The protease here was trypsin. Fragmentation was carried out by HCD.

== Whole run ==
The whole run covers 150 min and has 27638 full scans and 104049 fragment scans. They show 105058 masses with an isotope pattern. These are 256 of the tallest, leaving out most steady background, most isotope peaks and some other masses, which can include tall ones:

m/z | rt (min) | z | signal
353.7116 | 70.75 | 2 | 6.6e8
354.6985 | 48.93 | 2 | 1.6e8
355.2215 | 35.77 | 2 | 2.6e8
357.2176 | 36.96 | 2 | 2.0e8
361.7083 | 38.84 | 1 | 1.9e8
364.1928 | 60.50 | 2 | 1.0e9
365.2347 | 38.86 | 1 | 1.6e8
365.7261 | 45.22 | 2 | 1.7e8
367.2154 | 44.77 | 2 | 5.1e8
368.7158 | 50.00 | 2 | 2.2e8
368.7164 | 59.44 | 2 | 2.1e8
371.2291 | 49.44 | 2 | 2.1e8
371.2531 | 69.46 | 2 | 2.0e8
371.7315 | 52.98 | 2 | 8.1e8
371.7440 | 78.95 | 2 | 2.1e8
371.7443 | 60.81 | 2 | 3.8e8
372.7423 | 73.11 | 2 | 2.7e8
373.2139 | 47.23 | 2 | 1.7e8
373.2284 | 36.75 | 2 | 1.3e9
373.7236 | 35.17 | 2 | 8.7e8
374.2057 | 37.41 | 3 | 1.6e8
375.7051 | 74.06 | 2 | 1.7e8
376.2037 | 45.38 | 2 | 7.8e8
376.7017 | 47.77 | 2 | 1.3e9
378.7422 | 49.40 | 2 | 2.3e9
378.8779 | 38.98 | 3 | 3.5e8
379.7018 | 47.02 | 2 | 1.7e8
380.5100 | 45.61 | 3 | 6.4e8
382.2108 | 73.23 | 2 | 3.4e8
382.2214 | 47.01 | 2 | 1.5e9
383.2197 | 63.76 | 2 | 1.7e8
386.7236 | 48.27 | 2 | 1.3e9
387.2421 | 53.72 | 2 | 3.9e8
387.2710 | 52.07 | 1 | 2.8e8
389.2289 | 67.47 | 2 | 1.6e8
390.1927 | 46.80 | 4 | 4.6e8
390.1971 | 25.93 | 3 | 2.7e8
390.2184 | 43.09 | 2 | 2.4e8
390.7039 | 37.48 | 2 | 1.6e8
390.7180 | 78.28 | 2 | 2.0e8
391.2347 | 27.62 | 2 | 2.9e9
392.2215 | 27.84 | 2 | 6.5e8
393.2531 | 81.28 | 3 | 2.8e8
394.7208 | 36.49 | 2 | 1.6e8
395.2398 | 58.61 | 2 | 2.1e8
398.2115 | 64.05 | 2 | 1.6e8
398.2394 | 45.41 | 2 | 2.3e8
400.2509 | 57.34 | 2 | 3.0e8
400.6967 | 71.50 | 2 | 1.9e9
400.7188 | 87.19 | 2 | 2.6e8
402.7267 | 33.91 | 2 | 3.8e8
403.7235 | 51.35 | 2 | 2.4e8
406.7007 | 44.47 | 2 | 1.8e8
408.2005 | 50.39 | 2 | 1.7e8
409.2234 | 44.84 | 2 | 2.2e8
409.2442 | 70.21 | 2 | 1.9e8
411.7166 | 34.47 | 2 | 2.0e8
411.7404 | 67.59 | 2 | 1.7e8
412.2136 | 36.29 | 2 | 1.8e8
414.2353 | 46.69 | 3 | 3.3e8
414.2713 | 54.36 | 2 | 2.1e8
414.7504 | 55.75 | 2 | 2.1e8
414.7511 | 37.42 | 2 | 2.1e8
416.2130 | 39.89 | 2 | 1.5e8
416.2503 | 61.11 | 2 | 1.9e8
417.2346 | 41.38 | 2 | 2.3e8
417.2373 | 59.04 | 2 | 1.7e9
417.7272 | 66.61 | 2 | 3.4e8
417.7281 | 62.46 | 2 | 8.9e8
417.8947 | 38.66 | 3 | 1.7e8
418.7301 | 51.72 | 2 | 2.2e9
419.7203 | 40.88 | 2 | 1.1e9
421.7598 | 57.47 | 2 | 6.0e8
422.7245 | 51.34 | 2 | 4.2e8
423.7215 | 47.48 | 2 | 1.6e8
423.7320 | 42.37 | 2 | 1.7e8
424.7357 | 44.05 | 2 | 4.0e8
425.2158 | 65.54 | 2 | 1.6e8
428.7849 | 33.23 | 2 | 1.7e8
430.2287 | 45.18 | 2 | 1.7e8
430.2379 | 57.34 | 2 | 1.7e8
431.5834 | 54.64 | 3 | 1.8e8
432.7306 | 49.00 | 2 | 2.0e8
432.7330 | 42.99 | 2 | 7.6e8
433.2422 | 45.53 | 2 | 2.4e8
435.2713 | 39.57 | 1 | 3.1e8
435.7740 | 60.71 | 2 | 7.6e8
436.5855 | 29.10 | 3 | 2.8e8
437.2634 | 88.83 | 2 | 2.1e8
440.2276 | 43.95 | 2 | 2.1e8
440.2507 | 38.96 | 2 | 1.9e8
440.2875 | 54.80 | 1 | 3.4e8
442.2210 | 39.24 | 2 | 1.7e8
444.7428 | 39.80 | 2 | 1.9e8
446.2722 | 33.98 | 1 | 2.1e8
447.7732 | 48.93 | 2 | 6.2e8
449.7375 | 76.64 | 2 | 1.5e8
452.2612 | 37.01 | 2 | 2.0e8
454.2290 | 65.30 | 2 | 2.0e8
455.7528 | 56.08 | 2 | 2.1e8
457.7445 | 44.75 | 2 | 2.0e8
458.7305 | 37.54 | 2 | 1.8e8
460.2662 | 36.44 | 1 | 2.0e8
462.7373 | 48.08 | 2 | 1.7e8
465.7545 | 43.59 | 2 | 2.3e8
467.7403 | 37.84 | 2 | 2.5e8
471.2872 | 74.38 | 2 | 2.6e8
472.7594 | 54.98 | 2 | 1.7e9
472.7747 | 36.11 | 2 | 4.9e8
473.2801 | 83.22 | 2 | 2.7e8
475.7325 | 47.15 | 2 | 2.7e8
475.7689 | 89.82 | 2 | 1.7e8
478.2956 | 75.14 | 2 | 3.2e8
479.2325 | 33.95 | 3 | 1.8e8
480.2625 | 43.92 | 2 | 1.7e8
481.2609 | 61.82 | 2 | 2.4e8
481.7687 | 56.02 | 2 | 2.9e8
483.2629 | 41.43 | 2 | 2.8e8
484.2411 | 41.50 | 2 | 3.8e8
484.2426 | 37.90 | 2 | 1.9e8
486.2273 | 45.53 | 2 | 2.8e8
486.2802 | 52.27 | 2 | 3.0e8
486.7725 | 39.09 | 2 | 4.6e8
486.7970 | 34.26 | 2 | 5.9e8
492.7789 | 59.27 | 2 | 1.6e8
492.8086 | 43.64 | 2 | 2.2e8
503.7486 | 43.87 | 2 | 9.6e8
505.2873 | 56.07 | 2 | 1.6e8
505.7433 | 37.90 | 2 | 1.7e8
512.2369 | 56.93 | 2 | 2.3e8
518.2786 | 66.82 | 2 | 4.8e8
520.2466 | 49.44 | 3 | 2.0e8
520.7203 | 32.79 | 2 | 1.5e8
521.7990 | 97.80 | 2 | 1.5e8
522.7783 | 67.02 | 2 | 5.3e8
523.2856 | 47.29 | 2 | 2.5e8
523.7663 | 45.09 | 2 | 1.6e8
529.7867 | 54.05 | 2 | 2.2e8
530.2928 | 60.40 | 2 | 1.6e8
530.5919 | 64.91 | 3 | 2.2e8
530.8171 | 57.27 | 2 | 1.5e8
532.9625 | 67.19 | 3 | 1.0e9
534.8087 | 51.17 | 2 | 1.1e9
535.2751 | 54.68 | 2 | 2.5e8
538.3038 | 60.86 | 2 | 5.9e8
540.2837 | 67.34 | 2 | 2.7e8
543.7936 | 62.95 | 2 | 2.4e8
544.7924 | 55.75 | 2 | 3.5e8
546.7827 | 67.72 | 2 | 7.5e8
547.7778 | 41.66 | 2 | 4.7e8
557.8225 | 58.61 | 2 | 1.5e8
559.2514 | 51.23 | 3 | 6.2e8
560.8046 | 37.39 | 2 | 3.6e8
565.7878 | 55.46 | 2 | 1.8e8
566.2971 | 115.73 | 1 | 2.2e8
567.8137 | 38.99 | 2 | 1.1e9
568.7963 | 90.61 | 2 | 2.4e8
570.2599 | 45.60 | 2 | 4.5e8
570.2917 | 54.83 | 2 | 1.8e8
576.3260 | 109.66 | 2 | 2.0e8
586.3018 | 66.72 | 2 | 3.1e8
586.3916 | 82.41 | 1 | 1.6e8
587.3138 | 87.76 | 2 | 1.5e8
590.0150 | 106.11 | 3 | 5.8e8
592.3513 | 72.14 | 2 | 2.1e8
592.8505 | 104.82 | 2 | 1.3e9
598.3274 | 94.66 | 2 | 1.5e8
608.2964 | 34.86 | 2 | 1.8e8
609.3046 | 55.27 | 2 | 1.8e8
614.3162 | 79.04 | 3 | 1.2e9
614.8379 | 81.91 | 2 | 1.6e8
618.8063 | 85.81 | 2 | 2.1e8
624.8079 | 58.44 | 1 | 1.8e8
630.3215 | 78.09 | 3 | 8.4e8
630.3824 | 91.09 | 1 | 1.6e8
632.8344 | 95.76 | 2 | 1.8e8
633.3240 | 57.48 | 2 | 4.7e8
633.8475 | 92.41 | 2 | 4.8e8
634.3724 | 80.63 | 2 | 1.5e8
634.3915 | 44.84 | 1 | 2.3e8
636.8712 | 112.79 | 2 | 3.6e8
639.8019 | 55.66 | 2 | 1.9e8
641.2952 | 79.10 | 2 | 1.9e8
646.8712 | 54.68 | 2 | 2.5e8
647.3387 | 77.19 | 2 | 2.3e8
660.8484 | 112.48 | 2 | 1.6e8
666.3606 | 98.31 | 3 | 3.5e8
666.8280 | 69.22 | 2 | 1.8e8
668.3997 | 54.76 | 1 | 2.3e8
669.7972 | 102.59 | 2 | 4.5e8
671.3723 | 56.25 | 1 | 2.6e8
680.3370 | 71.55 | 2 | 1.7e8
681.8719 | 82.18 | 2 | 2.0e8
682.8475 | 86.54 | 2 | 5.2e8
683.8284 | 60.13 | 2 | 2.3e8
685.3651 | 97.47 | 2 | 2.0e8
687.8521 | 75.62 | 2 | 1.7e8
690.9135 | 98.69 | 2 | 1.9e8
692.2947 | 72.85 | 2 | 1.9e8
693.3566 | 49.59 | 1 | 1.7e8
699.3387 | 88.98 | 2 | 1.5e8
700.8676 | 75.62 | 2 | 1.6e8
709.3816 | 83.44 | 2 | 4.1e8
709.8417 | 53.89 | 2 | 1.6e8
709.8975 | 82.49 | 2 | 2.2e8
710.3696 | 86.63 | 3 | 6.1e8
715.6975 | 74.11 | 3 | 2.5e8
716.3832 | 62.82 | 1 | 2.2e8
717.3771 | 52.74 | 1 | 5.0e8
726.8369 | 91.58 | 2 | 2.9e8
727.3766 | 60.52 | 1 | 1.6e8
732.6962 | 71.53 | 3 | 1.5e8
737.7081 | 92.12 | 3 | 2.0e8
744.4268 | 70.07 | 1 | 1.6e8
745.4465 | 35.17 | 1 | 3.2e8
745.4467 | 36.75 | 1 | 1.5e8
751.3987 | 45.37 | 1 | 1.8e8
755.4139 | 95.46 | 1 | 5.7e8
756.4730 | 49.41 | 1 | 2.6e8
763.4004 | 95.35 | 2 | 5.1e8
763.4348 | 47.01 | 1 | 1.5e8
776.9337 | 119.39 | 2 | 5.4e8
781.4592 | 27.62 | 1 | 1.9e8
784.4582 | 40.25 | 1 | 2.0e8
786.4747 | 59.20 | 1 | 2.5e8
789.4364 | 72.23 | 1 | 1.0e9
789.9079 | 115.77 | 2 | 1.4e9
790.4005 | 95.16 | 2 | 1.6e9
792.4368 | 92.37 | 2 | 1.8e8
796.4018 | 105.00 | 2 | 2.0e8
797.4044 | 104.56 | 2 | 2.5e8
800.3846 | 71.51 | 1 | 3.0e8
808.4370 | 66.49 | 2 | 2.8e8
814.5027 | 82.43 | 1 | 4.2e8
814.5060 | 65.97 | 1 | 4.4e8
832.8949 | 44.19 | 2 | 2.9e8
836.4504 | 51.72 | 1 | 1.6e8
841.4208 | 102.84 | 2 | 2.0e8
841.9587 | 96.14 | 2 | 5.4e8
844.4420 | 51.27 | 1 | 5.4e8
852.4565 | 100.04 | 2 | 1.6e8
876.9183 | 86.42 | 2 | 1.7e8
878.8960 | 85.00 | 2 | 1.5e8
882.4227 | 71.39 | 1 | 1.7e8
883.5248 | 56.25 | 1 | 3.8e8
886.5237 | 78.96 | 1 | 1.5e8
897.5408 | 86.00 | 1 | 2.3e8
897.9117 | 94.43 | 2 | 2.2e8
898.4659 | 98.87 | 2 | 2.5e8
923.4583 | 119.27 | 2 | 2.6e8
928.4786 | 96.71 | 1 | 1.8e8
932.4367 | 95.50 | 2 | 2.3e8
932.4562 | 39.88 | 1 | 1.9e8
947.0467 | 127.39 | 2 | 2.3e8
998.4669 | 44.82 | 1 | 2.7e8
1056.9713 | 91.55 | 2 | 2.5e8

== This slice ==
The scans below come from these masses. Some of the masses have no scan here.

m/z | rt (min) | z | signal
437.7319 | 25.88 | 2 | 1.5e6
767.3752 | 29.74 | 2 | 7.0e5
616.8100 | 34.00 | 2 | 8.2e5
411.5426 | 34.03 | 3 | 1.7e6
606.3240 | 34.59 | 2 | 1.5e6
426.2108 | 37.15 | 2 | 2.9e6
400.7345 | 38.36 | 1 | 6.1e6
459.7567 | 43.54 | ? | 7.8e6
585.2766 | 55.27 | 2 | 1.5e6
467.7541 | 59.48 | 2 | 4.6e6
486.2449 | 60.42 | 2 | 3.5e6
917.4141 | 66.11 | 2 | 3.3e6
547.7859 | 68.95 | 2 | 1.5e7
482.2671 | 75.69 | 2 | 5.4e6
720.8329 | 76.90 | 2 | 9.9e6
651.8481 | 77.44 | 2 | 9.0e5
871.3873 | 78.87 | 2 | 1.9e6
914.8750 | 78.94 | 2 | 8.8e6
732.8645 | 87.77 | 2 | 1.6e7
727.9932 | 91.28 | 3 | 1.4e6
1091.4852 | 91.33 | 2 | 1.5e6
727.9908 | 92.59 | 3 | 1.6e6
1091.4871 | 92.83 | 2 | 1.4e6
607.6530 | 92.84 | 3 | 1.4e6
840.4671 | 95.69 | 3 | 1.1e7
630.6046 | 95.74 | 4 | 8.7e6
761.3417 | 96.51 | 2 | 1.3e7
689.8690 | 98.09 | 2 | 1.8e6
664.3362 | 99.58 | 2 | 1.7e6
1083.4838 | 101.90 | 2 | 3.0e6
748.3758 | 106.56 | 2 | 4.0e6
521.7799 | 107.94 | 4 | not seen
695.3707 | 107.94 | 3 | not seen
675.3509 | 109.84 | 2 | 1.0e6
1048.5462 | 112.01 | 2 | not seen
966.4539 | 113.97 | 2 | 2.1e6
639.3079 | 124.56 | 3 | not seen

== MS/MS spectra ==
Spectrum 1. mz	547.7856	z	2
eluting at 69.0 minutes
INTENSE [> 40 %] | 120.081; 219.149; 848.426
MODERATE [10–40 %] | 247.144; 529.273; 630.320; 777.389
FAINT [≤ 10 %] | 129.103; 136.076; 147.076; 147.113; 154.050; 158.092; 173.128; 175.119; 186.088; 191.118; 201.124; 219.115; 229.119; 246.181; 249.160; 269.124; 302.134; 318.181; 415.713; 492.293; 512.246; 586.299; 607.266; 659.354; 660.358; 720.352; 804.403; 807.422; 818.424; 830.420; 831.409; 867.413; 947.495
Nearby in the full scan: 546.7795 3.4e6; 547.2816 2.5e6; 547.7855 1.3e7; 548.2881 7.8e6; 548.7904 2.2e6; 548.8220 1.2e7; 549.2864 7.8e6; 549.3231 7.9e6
Top hit: FVAFTPQER
Match confidence: firm, 99%
Alternative assignments: none in contention
Annotation: 120.081: F immonium, 158.092: y1-NH3, 175.119: y1, 219.149: a2, 247.144: b2, 318.181: b3, 415.713: y7-H2O^2, 512.246: y4-NH3, 529.273: y4, 630.320: y5, 777.389: y6, 830.420: y7-H2O, 848.426: y7, 947.495: y8

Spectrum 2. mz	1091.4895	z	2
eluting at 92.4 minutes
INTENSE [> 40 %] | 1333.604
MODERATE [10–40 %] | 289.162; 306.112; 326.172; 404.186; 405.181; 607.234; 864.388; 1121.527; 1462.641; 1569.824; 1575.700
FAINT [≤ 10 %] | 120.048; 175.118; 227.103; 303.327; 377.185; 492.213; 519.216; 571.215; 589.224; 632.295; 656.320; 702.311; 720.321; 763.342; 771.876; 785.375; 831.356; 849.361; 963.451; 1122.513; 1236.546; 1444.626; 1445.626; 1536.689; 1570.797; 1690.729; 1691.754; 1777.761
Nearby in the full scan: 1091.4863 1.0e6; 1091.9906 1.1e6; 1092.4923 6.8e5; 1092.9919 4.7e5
Top hit: TGM[Oxidation]VSDIEPDGTVTMLDDNR
Match confidence: firm, 99%
Alternative assignments: none in contention
Annotation: 175.118: y1, 227.103: int EP, 289.162: y2, 306.112: b3, 377.185: a4, 404.186: y3, 405.181: b4, 492.213: b5, 519.216: y4, 589.224: b6-H2O, 607.234: b6, 632.295: y5, 656.320: b7-CH4SO, 702.311: b7-H2O, 720.321: b7, 763.342: y6, 831.356: b8-H2O, 849.361: b8, 864.388: y7, 963.451: y8, 1121.527: y10, 1236.546: y11, 1333.604: y12, 1444.626: y13-H2O, 1445.626: y13-NH3, 1462.641: y13, 1690.729: y15, 1777.761: y16

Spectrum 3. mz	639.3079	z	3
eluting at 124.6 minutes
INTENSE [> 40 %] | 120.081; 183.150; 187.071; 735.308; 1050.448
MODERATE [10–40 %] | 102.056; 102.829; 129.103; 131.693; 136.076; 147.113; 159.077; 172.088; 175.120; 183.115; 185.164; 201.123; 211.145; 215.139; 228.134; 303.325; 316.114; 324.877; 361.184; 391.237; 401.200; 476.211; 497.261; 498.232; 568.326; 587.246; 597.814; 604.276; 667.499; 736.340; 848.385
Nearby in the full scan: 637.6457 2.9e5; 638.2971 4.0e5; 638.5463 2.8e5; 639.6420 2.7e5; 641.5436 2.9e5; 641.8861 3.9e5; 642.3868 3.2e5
Top hit: GEELINPISDLMQDADR
Match confidence: firm, 99%
Alternative assignments: none in contention
Annotation: 102.056: E immonium, 159.077: a2, 172.088: y3-H2O^2, 175.120: y1, 183.115: int IS-H2O, 183.150: int PI-CO, 187.071: b2, 201.123: int IS, 211.145: int PI, 228.134: int IN, 316.114: b3, 361.184: y3, 476.211: y4, 587.246: y5-NH3, 604.276: y5, 735.308: y6, 848.385: y7, 1050.448: y9

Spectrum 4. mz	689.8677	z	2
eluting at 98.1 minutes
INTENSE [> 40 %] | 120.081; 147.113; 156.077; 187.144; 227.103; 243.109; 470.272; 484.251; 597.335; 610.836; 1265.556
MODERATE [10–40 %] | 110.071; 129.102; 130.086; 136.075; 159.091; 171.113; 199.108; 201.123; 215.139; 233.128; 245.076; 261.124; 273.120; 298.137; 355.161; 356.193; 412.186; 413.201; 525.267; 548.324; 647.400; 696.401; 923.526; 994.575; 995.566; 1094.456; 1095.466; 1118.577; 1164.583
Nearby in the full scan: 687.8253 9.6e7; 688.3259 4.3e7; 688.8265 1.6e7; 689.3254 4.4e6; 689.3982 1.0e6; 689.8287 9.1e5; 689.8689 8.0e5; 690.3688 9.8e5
Top hit: ASPEANLVLGAISH
Match confidence: firm, 99%
Alternative assignments: none in contention
Annotation: 110.071: H immonium, 156.077: y1, 243.109: y2, 298.137: int PEA, 356.193: y3, 412.186: int PEAN, 484.251: y5, 525.267: int PEANL, 597.335: y6, 610.836: y12^2, 696.401: y7, 923.526: y9, 994.575: y10

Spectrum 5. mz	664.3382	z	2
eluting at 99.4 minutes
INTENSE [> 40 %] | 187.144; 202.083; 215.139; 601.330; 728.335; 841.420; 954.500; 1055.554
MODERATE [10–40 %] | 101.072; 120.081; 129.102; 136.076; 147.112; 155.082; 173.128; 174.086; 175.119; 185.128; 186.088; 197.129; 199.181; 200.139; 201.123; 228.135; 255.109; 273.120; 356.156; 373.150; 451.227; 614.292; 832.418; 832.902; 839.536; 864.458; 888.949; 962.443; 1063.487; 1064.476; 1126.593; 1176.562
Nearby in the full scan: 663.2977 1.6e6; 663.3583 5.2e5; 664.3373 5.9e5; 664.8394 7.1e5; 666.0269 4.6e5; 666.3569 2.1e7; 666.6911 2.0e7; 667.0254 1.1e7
Top hit: NSATILNYFER
Match confidence: firm, 99%
Alternative assignments: none in contention
Annotation: 120.081: F immonium, 136.076: Y immonium, 174.086: a2, 175.119: y1, 187.144: int TI-CO, 197.129: int TI-H2O, 200.139: int LN-CO, 202.083: b2, 215.139: int TI, 228.135: int LN, 255.109: b3-H2O, 273.120: b3, 356.156: b4-H2O, 451.227: y3, 614.292: y4, 728.335: y5, 841.420: y6, 954.500: y7, 1055.554: y8, 1126.593: y9

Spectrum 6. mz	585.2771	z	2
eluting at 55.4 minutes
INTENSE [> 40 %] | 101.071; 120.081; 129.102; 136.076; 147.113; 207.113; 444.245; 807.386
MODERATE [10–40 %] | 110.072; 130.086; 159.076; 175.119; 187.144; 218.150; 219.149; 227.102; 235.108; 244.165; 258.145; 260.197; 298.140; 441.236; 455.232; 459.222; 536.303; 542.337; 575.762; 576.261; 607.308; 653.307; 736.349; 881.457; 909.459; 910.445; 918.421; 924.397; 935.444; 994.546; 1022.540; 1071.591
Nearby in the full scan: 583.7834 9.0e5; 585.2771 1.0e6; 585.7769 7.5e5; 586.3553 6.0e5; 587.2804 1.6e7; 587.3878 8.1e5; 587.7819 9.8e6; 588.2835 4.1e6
Top hit: SFQAEYPEAK
Match confidence: firm, 99%
Alternative assignments: none in contention
Annotation: 101.071: Q immonium, 120.081: F immonium, 129.102: y1-H2O, 130.086: y1-NH3, 136.076: Y immonium, 147.113: y1, 207.113: a2, 218.150: y2, 227.102: int PE, 235.108: b2, 298.140: int PEA, 444.245: y4, 459.222: y8-H2O^2, 607.308: y5, 736.349: y6, 807.386: y7, 918.421: y8-NH3, 935.444: y8

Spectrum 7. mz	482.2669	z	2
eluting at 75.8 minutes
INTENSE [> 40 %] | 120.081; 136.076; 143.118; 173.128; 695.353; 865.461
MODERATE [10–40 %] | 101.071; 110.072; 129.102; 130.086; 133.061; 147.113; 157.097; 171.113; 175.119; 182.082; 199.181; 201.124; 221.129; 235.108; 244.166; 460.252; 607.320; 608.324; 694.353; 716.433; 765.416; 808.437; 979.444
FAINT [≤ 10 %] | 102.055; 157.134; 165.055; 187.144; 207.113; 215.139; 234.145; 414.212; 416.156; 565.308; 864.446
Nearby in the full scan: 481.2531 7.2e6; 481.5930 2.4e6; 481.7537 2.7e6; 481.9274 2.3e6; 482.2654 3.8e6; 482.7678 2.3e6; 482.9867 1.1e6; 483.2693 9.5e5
Top hit: unidentified

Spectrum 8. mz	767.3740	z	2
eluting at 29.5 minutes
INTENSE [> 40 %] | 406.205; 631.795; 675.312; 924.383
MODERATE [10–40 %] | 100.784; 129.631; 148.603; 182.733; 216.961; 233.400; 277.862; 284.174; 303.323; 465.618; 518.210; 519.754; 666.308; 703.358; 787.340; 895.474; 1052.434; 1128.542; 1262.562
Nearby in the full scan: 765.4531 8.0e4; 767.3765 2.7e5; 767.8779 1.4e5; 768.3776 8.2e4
Top hit: unidentified

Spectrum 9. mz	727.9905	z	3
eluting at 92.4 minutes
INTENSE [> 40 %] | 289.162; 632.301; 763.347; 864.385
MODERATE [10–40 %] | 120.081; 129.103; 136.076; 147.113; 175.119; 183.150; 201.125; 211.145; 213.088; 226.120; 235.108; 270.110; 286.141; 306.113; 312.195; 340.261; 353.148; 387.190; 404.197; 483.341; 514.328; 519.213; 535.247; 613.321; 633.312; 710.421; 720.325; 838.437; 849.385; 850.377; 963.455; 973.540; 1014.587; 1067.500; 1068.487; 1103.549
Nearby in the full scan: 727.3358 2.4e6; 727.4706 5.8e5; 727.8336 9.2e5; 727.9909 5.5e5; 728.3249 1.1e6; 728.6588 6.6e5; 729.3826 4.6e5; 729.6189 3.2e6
The same neutral mass as scan 2, in a different charge state and at about the same time. Recurring here: scan 2's b7, y1, y2, y4, y5, y6, y7 and y8.
Top hit: TGM[Oxidation]VSDIEPDGTVTMLDDNR
Match confidence: good, 90%
Alternative assignments: none in contention
Annotation: 175.119: y1, 201.125: int TV, 213.088: int PD, 270.110: int PDG, 289.162: y2, 306.113: b3, 519.213: y4, 632.301: y5, 720.325: b7, 763.347: y6, 864.385: y7, 963.455: y8

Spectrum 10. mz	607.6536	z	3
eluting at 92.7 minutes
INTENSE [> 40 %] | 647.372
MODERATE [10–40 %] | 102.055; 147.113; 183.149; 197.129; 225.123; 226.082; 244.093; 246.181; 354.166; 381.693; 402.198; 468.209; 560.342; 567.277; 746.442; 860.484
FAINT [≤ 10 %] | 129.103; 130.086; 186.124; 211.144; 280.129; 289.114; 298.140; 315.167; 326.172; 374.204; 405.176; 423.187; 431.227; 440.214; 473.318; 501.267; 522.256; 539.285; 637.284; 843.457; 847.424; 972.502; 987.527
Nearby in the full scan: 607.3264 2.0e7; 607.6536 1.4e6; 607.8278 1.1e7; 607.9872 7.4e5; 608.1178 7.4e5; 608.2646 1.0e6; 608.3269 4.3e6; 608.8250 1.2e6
Top hit: PIIEGHDVLAQAQSGTGK
Match confidence: good, 85%
Alternative assignments: none in contention
Annotation: 102.055: E immonium, 129.103: y1-H2O, 130.086: y1-NH3, 147.113: y1, 183.149: a2, 186.124: y2-H2O, 211.144: b2, 225.123: y5^2, 381.693: b7^2, 431.227: b8^2, 847.424: y9

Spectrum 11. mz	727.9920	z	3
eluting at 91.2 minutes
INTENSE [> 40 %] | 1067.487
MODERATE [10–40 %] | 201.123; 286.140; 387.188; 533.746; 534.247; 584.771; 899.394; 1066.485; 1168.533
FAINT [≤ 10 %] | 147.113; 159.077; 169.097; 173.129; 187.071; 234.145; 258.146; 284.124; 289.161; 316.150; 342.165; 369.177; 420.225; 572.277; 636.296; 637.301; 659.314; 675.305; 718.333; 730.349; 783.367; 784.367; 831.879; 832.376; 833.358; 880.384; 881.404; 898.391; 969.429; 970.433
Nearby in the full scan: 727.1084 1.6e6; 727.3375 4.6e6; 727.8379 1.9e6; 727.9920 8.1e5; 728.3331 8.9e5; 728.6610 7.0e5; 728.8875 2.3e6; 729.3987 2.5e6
Top hit: TGMVSDIEPDGTVTM[Oxidation]LDDNR
Match confidence: tentative, 60%
Alternative assignments: none in contention
Annotation: 159.077: b2, 289.161: y2, 675.305: y12^2, 880.384: y7

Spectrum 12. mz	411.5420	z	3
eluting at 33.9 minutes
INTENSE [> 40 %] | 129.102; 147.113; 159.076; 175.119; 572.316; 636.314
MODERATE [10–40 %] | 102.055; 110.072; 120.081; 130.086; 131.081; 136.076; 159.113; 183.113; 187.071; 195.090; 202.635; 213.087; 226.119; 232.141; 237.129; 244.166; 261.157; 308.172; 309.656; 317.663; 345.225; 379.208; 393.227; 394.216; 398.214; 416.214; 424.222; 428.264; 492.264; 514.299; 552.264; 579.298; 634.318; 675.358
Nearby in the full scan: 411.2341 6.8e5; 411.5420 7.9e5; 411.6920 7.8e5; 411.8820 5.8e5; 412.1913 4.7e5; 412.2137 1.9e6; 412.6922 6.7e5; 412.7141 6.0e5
Top hit: QEEVLDDTKR
Match confidence: good, 90%
Alternative assignments: none in contention
Annotation: 102.055: E immonium, 175.119: y1, 202.635: y3^2, 317.663: y5^2, 634.318: y5

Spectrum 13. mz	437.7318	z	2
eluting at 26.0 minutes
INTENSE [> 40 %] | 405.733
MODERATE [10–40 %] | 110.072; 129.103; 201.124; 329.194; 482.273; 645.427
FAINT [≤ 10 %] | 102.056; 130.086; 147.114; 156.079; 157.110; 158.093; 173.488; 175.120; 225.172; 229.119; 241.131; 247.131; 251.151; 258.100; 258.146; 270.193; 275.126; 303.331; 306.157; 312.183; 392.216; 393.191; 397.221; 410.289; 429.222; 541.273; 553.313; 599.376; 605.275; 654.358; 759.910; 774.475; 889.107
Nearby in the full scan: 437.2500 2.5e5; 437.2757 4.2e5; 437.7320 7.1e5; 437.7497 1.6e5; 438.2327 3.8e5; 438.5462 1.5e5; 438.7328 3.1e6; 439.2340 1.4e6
Top hit: RLPDAM[Oxidation]R
Match confidence: tentative, 50%
Alternative assignments: none in contention
Annotation: 157.110: y1-H2O, 158.093: y1-NH3, 175.120: y1, 270.193: b2, 329.194: y3-CH4SO, 393.191: y3, 405.733: prec-CH4SO^2, 429.222: prec-NH3^2, 482.273: b4, 541.273: y5-CH4SO, 553.313: b5, 605.275: y5, 654.358: y6-CH4SO

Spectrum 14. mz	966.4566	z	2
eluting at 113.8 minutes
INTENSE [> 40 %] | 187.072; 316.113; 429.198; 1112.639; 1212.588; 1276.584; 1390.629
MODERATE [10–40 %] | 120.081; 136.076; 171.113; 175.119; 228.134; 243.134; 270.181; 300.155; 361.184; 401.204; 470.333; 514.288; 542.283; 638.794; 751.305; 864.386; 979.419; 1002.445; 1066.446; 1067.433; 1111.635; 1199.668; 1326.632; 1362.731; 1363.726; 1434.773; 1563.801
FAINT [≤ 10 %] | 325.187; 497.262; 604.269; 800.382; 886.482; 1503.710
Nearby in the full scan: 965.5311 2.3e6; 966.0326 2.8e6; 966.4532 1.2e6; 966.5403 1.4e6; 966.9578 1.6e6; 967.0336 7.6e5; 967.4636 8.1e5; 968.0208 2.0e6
Compared with scan 3, this peptide measures about 16.00 Da heavier. Shared peaks include that scan's b2, b3, y1, y3 and y5. Shifted by that mass: scan 3's y6 to 751.305, y7 to 864.386, y9 to 1066.446.
Top hit: GEELINPISDLM[Oxidation]QDADR
Match confidence: firm, 99%
Alternative assignments: none in contention
Annotation: 175.119: y1, 187.072: b2, 228.134: int IN, 243.134: int EL, 316.113: b3, 325.187: int INP, 361.184: y3, 401.204: a4, 429.198: b4, 514.288: a5, 542.283: b5, 604.269: y5, 638.794: y11^2, 751.305: y6, 800.382: y14-NH3^2, 864.386: y7, 979.419: y8, 1002.445: y9-CH4SO, 1066.446: y9, 1212.588: y11-CH4SO, 1276.584: y11, 1326.632: y12-CH4SO, 1390.629: y12, 1503.710: y13

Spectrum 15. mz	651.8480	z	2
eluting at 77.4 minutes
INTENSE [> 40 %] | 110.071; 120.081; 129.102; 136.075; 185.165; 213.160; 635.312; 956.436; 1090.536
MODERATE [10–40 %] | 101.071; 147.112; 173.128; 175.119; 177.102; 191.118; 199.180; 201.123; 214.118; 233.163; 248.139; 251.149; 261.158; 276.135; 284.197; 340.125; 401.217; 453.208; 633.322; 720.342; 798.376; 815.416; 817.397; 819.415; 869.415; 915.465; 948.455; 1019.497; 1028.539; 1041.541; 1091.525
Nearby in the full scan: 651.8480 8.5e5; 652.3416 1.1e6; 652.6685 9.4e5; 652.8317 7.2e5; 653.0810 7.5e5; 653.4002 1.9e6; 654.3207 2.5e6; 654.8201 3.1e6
Top hit: VIAAEVEDITSR
Match confidence: firm, 99%
Alternative assignments: none in contention
Annotation: 175.119: y1, 185.165: a2, 213.160: b2, 284.197: b3, 720.342: y6, 819.415: y7, 948.455: y8, 1019.497: y9, 1041.541: b10, 1090.536: y10

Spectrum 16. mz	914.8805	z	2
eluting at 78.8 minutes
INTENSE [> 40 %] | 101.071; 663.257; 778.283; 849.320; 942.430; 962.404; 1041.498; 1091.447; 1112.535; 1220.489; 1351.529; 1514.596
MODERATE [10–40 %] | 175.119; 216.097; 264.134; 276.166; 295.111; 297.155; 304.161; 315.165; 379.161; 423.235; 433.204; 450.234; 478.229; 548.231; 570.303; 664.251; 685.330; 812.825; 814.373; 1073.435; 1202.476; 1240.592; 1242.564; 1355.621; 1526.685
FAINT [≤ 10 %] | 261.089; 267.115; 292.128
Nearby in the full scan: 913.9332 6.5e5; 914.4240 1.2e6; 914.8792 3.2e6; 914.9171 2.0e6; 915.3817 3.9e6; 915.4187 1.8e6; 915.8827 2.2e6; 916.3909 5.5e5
Top hit: VSQYMEELADDDEER
Match confidence: firm, 99%
Alternative assignments: none in contention
Annotation: 101.071: Q immonium, 175.119: y1, 216.097: int SQ, 261.089: int ME, 264.134: int QY-CO, 267.115: int YM-CO, 292.128: int QY, 295.111: int YM, 297.155: b3-H2O, 304.161: y2, 315.165: b3, 379.161: int SQY, 433.204: y3, 450.234: a4, 478.229: b4, 548.231: y4, 663.257: y5, 778.283: y6, 812.825: y13-H2O^2, 849.320: y7, 962.404: y8, 1073.435: y9-H2O, 1091.447: y9, 1202.476: y10-H2O, 1220.489: y10, 1351.529: y11, 1514.596: y12

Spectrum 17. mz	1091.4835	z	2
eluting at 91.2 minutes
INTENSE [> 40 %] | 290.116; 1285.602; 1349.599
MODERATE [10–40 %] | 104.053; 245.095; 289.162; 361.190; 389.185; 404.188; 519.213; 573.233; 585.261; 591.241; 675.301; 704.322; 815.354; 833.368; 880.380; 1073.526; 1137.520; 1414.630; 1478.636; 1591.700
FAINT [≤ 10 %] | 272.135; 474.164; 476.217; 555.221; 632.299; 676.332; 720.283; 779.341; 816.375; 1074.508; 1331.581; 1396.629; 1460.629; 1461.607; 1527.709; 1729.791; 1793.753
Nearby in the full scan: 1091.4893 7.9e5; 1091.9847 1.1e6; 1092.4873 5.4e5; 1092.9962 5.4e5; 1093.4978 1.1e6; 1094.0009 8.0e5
The same neutral mass as scan 9, in a different charge state. A modification may sit on another residue here, which would move the fragments between the two sites. Shared peaks include scan 9's y2, y4 and y5.
Top hit: TGMVSDIEPDGTVTM[Oxidation]LDDNR
Match confidence: firm, 99%
Alternative assignments: none in contention
Annotation: 104.053: M immonium, 272.135: y2-NH3, 289.162: y2, 290.116: b3, 361.190: a4, 389.185: b4, 404.188: y3, 476.217: b5, 519.213: y4, 573.233: b6-H2O, 591.241: b6, 632.299: y5, 675.301: y12^2, 676.332: a7, 704.322: b7, 779.341: y6, 815.354: b8-H2O, 833.368: b8, 880.380: y7, 1073.526: y10-CH4SO, 1137.520: y10, 1285.602: y12-CH4SO, 1331.581: y12-H2O, 1349.599: y12, 1460.629: y13-H2O, 1461.607: y13-NH3, 1478.636: y13, 1729.791: y16-CH4SO

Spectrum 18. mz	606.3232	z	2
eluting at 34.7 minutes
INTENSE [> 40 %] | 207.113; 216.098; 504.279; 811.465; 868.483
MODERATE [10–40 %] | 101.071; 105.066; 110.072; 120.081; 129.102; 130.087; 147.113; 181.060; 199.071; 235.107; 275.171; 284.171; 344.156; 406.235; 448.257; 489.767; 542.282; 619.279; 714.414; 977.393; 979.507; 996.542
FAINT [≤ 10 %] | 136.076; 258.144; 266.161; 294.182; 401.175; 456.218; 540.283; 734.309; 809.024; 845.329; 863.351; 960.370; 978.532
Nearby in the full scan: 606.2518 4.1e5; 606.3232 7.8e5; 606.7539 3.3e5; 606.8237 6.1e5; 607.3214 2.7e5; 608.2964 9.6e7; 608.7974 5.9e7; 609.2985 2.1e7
Top hit: SQQGPPITQQK
Match confidence: firm, 99%
Alternative assignments: none in contention
Annotation: 101.071: Q immonium, 129.102: y1-H2O, 130.087: y1-NH3, 147.113: y1, 199.071: b2-NH3, 216.098: b2, 258.144: y2-NH3, 275.171: y2, 344.156: b3, 401.175: b4, 406.235: y7^2, 489.767: y9-H2O^2, 504.279: y4, 714.414: y6, 811.465: y7, 868.483: y8, 978.532: y9-H2O, 996.542: y9

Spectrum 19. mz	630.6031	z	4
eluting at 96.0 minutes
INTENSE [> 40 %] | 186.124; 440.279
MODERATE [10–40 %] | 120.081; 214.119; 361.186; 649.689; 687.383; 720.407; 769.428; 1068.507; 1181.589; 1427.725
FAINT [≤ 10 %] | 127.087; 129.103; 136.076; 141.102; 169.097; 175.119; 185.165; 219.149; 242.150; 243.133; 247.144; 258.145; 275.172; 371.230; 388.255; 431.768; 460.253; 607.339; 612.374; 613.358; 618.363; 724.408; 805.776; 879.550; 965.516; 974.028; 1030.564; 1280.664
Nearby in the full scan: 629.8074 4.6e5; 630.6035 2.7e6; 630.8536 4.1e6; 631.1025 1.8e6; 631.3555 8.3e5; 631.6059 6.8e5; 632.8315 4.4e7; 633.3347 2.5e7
Top hit: NVFVIGATNRPDQIDPAILRPGR
Match confidence: fair, 65%
Alternative assignments: NVFVIGATNRPDQIDPALLRPGR (speculative, 25%)
Annotation for the leading candidate: 120.081: F immonium, 141.102: int PA-CO, 169.097: int PA, 175.119: y1, 186.124: a2, 214.119: b2, 219.149: int VF-CO, 242.150: int QI, 247.144: int VF, 361.186: b3, 431.768: y8-NH3^2, 440.279: y8^2, 460.253: b4, 618.363: y11^2, 649.689: y18^3, 687.383: y19^3, 720.407: y20^3, 724.408: y13^2, 769.428: y21^3, 879.550: y8, 965.516: y18-NH3^2, 974.028: y18^2, 1030.564: y19^2

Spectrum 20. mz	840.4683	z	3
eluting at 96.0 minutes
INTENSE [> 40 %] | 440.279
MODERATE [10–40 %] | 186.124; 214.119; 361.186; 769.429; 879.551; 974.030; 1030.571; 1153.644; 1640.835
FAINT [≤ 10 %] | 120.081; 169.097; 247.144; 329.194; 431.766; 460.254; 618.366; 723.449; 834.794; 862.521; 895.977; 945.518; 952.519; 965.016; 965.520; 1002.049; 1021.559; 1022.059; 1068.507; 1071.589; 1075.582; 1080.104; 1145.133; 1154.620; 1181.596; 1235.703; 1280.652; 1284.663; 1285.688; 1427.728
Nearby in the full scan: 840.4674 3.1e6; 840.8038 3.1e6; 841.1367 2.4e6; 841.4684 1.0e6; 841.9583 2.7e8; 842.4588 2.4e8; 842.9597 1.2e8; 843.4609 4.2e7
Top hit: NVFVIGATNRPDQIDPAILRPGR
Match confidence: fair, 65%
Alternative assignments: NVFVIGATNRPDQIDPALLRPGR (speculative, 25%)
Annotation for the leading candidate: 120.081: F immonium, 169.097: int PA, 186.124: a2, 214.119: b2, 247.144: int VF, 329.194: y3, 361.186: b3, 431.766: y8-NH3^2, 440.279: y8^2, 460.254: b4, 618.366: y11^2, 769.429: y21^3, 834.794: prec-NH3^3, 862.521: y8-NH3, 879.551: y8, 945.518: y17^2, 965.016: y18-H2O^2, 965.520: y18-NH3^2, 974.030: y18^2, 1021.559: y19-H2O^2, 1022.059: y19-NH3^2, 1030.571: y19^2, 1071.589: y20-NH3^2, 1080.104: y20^2, 1145.133: y21-NH3^2, 1153.644: y21^2, 1284.663: b12, 1640.835: b15

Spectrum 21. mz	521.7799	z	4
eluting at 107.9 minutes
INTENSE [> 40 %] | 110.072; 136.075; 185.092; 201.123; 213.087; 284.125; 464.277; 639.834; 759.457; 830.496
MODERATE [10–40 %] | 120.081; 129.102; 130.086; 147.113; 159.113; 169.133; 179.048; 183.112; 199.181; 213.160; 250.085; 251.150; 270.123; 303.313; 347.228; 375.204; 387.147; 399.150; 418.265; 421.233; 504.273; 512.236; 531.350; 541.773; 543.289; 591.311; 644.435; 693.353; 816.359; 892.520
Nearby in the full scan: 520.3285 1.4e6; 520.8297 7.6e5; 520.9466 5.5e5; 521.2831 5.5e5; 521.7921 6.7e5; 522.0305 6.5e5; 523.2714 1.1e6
Top hit: DILHVDIPVTRPDILHAC[Carbamidomethyl]
Match confidence: good, 90%
Alternative assignments: none in contention
Annotation: 110.072: H immonium, 179.048: y1, 201.123: a2, 250.085: y2, 387.147: y3, 541.773: y9^2, 591.311: y10^2, 639.834: y11^2, 693.353: b6

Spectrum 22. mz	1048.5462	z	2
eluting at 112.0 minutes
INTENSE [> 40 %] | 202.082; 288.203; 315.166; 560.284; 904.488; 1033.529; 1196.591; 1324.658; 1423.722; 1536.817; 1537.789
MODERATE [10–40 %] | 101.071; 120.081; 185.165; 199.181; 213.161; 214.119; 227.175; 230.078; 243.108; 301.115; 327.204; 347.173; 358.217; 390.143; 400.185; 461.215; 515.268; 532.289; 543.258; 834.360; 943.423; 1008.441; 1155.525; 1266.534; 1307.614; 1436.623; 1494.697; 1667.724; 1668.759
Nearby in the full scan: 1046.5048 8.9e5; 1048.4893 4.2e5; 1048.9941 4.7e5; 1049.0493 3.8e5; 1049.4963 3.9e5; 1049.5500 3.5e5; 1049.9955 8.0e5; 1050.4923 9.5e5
Top hit: FAQNVIVQYEPYQIDIR
Match confidence: firm, 99%
Alternative assignments: none in contention
Annotation: 101.071: Q immonium, 120.081: F immonium, 185.165: int VI-CO, 213.161: int VI, 214.119: int NV, 243.108: int QN, 288.203: y2, 327.204: int NVI, 347.173: b3, 461.215: b4, 532.289: a5, 543.258: b5-NH3, 560.284: b5, 904.488: y7, 1033.529: y8, 1196.591: y9, 1307.614: y10-NH3, 1324.658: y10, 1423.722: y11, 1536.817: y12

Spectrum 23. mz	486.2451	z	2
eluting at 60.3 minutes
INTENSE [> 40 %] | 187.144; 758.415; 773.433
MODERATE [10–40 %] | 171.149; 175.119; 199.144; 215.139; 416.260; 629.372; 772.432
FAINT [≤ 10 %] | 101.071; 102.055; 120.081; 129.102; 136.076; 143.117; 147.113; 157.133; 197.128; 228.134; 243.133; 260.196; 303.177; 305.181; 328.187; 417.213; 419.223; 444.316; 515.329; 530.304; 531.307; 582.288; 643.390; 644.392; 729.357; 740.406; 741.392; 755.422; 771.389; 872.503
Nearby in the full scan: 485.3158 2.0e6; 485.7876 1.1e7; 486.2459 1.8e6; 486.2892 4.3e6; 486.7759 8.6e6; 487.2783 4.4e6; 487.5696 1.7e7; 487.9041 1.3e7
Top hit: LEFYNTGK
Match confidence: good, 85%
Alternative assignments: none in contention
Annotation: 102.055: E immonium, 120.081: F immonium, 129.102: y1-H2O, 136.076: Y immonium, 147.113: y1, 215.139: a2, 243.133: b2, 305.181: y3, 419.223: y4, 582.288: y5, 729.357: y6

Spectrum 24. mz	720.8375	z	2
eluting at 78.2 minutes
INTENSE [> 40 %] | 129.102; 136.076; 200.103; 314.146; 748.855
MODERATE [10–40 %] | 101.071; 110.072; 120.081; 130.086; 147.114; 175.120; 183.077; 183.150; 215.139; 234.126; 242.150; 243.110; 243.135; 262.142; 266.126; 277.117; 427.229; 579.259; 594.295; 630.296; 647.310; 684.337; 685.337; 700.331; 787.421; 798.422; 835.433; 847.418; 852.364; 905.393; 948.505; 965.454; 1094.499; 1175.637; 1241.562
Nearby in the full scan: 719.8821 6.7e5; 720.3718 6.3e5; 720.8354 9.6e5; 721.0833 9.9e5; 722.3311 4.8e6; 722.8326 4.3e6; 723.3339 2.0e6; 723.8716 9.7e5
Top hit: AQFEIEEGENFK
Match confidence: firm, 99%
Alternative assignments: none in contention
Annotation: 101.071: Q immonium, 120.081: F immonium, 129.102: y1-H2O, 130.086: y1-NH3, 147.114: y1, 183.077: b2-NH3, 200.103: b2, 594.295: y5, 700.331: b6-H2O, 852.364: y7, 965.454: y8, 1094.499: y9, 1241.562: y10

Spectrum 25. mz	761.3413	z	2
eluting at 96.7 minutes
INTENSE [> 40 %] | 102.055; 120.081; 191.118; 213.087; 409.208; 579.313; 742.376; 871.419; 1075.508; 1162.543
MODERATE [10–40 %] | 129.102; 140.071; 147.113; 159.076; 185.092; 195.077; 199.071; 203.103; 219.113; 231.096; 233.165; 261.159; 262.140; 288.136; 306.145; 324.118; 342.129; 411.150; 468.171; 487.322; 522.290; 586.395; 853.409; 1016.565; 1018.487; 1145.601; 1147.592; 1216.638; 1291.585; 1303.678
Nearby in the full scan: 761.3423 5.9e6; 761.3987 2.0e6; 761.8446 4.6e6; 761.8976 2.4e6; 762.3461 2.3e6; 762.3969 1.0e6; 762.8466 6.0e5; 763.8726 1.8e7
Top hit: ETESGFEYGLFDK
Match confidence: firm, 99%
Alternative assignments: none in contention
Annotation: 102.055: a1, 120.081: F immonium, 129.102: y1-H2O, 147.113: y1, 203.103: a2, 213.087: b2-H2O, 231.096: b2, 233.165: int LF-CO, 261.159: int LF, 262.140: y2, 342.129: b3-H2O, 409.208: y3, 522.290: y4, 579.313: y5, 742.376: y6, 853.409: y7-H2O, 871.419: y7, 1018.487: y8, 1075.508: y9, 1162.543: y10, 1291.585: y11
Another precursor seems to contribute: AFSAEDDTVVNIIK [z=2] - 219.113: b2, 306.145: b3, 487.322: y4, 586.395: y5, 1016.565: y9, 1145.601: y10, 1216.638: y11, 1303.678: y12

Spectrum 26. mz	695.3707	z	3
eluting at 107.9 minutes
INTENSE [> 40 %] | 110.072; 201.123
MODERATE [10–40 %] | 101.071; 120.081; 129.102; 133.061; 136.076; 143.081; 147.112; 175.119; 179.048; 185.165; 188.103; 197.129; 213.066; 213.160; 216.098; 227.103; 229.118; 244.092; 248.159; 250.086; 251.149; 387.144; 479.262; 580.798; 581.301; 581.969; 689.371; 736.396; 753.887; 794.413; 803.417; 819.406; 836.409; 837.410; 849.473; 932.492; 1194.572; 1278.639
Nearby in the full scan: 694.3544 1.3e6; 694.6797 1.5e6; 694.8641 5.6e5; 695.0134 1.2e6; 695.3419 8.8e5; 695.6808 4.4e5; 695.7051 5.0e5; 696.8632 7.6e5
Same neutral mass as scan 21, in a different charge state and at about the same time. The peaks in common include that scan's y1, y2 and y3.
Top hit: DILHVDIPVTRPDILHAC[Carbamidomethyl]
Match confidence: good, 90%
Alternative assignments: none in contention
Annotation: 110.072: H immonium, 179.048: y1, 197.129: int PV, 201.123: a2, 229.118: b2, 250.086: y2, 251.149: int LH, 387.144: y3, 479.262: b4, 689.371: prec-H2O^3, 736.396: b13^2, 753.887: y13^2, 794.413: y14-H2O^2, 803.417: y14^2, 849.473: b15^2, 1278.639: y11

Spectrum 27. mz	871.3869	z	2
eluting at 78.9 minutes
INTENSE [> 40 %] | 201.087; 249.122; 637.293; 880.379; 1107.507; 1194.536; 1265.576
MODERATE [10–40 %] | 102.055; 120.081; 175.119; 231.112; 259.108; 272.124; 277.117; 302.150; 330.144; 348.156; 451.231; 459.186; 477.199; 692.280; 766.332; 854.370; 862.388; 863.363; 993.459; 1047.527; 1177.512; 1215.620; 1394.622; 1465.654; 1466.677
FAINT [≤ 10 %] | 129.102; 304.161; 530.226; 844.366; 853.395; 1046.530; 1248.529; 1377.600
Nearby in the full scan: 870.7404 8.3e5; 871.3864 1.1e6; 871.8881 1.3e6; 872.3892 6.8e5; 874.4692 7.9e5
Top hit: EFAEASNINEGEFER
Match confidence: firm, 99%
Alternative assignments: none in contention
Annotation: 102.055: a1, 120.081: F immonium, 175.119: y1, 201.087: int AE, 249.122: a2, 259.108: b2-H2O, 272.124: int AEA, 277.117: b2, 304.161: y2, 330.144: b3-H2O, 348.156: b3, 451.231: y3, 459.186: b4-H2O, 477.199: b4, 530.226: b5-H2O, 637.293: y5, 766.332: y6, 862.388: b8, 880.379: y7, 993.459: y8, 1107.507: y9, 1177.512: y10-NH3, 1194.536: y10, 1265.576: y11, 1377.600: y12-NH3, 1394.622: y12, 1465.654: y13

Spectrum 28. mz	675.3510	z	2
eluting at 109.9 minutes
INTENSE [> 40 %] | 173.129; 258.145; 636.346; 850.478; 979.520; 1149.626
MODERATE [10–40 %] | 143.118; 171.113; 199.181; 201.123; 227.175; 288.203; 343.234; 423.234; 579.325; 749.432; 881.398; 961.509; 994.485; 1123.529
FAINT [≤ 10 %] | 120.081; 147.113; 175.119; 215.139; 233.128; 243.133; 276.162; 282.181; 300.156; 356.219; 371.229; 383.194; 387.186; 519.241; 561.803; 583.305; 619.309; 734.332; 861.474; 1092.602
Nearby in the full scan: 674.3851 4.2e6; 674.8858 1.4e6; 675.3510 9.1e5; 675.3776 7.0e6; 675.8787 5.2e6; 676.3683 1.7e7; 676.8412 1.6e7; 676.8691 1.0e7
Top hit: LLELFDSEDIR
Match confidence: firm, 99%
Alternative assignments: none in contention
Annotation: 120.081: F immonium, 175.119: y1, 199.181: a2, 227.175: b2, 288.203: y2, 356.219: b3, 619.309: y5, 734.332: y6, 881.398: y7, 994.485: y8, 1123.529: y9

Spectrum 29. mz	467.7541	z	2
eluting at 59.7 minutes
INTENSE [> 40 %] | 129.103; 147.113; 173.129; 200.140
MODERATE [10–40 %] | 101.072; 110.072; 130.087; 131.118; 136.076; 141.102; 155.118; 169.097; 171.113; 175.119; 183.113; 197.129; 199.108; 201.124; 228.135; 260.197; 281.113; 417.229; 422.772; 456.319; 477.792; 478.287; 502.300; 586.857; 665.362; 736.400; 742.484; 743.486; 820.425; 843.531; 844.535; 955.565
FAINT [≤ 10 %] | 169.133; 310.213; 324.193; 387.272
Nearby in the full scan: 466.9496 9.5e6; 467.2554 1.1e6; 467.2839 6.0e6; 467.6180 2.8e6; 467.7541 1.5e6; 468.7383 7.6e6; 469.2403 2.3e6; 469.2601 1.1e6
Top hit: TPAYDIVR
Match confidence: firm, 99%
Alternative assignments: none in contention
Annotation: 136.076: Y immonium, 171.113: a2, 175.119: y1, 199.108: b2, 387.272: y3, 417.229: y7^2, 502.300: y4, 665.362: y5, 736.400: y6

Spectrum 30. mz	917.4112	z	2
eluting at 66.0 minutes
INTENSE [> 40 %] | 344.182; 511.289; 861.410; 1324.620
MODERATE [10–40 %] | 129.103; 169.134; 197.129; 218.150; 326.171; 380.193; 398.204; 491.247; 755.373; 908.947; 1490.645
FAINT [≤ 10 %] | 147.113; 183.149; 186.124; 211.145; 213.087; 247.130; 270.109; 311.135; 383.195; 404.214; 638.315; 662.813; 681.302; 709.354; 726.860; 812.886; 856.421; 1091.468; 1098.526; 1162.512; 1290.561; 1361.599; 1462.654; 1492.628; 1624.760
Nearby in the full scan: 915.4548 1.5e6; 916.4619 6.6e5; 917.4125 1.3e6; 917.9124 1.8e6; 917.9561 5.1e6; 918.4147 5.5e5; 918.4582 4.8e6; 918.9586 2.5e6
Top hit: no reliable match

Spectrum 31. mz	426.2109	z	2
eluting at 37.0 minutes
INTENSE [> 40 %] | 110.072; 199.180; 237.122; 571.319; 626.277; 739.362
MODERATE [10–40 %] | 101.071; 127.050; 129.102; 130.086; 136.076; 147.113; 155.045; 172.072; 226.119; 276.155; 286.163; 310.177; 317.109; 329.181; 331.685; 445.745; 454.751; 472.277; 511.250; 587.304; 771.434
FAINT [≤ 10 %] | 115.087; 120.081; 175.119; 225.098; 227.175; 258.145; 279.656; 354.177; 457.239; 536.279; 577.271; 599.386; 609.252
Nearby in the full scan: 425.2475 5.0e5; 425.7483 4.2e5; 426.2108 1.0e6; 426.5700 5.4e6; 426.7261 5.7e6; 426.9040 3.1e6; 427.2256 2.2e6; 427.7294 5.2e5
Top hit: TYDPVEK
Match confidence: fair, 80%
Alternative assignments: none in contention
Annotation: 129.102: y1-H2O, 130.086: y1-NH3, 136.076: Y immonium, 147.113: y1, 237.122: a2, 258.145: y2-H2O, 276.155: y2, 472.277: y4, 587.304: y5

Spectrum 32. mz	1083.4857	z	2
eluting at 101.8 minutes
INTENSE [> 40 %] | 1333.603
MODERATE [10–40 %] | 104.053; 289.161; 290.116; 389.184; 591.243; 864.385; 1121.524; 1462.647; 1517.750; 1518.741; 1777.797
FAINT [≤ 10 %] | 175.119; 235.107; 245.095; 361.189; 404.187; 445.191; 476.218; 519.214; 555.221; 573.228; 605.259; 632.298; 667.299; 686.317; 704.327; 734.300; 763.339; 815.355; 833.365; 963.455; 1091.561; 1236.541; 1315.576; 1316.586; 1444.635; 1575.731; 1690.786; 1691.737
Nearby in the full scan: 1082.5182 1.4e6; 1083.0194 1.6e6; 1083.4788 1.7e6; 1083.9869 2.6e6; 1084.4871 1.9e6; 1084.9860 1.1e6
Compared with scan 9, the neutral mass is about 15.99 Da lighter. Recurring here: scan 9's y1, y2, y4, y5, y6, y7 and y8. Shifted by that mass: scan 9's b3 to 290.116, b7 to 704.327.
Top hit: TGMVSDIEPDGTVTMLDDNR
Match confidence: firm, 99%
Alternative assignments: none in contention
Annotation: 104.053: M immonium, 175.119: y1, 289.161: y2, 290.116: b3, 361.189: a4, 389.184: b4, 404.187: y3, 445.191: int SDIE, 476.218: b5, 519.214: y4, 573.228: b6-H2O, 591.243: b6, 632.298: y5, 667.299: y12^2, 686.317: b7-H2O, 704.327: b7, 763.339: y6, 815.355: b8-H2O, 833.365: b8, 864.385: y7, 963.455: y8, 1121.524: y10, 1236.541: y11, 1316.586: y12-NH3, 1333.603: y12, 1444.635: y13-H2O, 1462.647: y13, 1575.731: y14, 1777.797: y16

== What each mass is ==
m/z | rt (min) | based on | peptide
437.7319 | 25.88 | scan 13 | RLPDAM[Oxidation]R (uncertain)
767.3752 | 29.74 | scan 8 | not assigned
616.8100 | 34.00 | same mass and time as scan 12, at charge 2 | QEEVLDDTKR
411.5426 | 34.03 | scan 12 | QEEVLDDTKR
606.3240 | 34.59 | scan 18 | SQQGPPITQQK
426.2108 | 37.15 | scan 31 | TYDPVEK (uncertain)
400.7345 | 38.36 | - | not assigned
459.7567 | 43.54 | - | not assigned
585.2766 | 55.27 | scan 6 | SFQAEYPEAK
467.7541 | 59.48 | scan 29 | TPAYDIVR
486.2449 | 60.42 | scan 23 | LEFYNTGK
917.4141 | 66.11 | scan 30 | not assigned
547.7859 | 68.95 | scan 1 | FVAFTPQER
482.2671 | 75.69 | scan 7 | not assigned
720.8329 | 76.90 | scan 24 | AQFEIEEGENFK
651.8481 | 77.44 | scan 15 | VIAAEVEDITSR
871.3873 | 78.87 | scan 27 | EFAEASNINEGEFER
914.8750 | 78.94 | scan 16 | VSQYMEELADDDEER
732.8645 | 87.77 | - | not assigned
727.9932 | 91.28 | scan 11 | TGMVSDIEPDGTVTM[Oxidation]LDDNR (uncertain)
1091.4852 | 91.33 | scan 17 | TGMVSDIEPDGTVTM[Oxidation]LDDNR
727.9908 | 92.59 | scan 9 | TGM[Oxidation]VSDIEPDGTVTMLDDNR
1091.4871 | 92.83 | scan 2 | TGM[Oxidation]VSDIEPDGTVTMLDDNR
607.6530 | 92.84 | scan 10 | PIIEGHDVLAQAQSGTGK
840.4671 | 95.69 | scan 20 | NVFVIGATNRPDQIDPAILRPGR (I or L uncertain)
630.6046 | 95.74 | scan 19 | NVFVIGATNRPDQIDPAILRPGR (I or L uncertain)
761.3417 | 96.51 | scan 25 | ETESGFEYGLFDK
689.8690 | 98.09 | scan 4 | ASPEANLVLGAISH
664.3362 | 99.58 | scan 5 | NSATILNYFER
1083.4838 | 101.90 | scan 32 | TGMVSDIEPDGTVTMLDDNR
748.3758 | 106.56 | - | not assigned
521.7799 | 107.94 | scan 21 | DILHVDIPVTRPDILHAC[Carbamidomethyl]
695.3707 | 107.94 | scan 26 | DILHVDIPVTRPDILHAC[Carbamidomethyl]
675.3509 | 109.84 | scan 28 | LLELFDSEDIR
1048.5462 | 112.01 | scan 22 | FAQNVIVQYEPYQIDIR
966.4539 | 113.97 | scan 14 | GEELINPISDLM[Oxidation]QDADR
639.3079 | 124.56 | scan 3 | GEELINPISDLMQDADR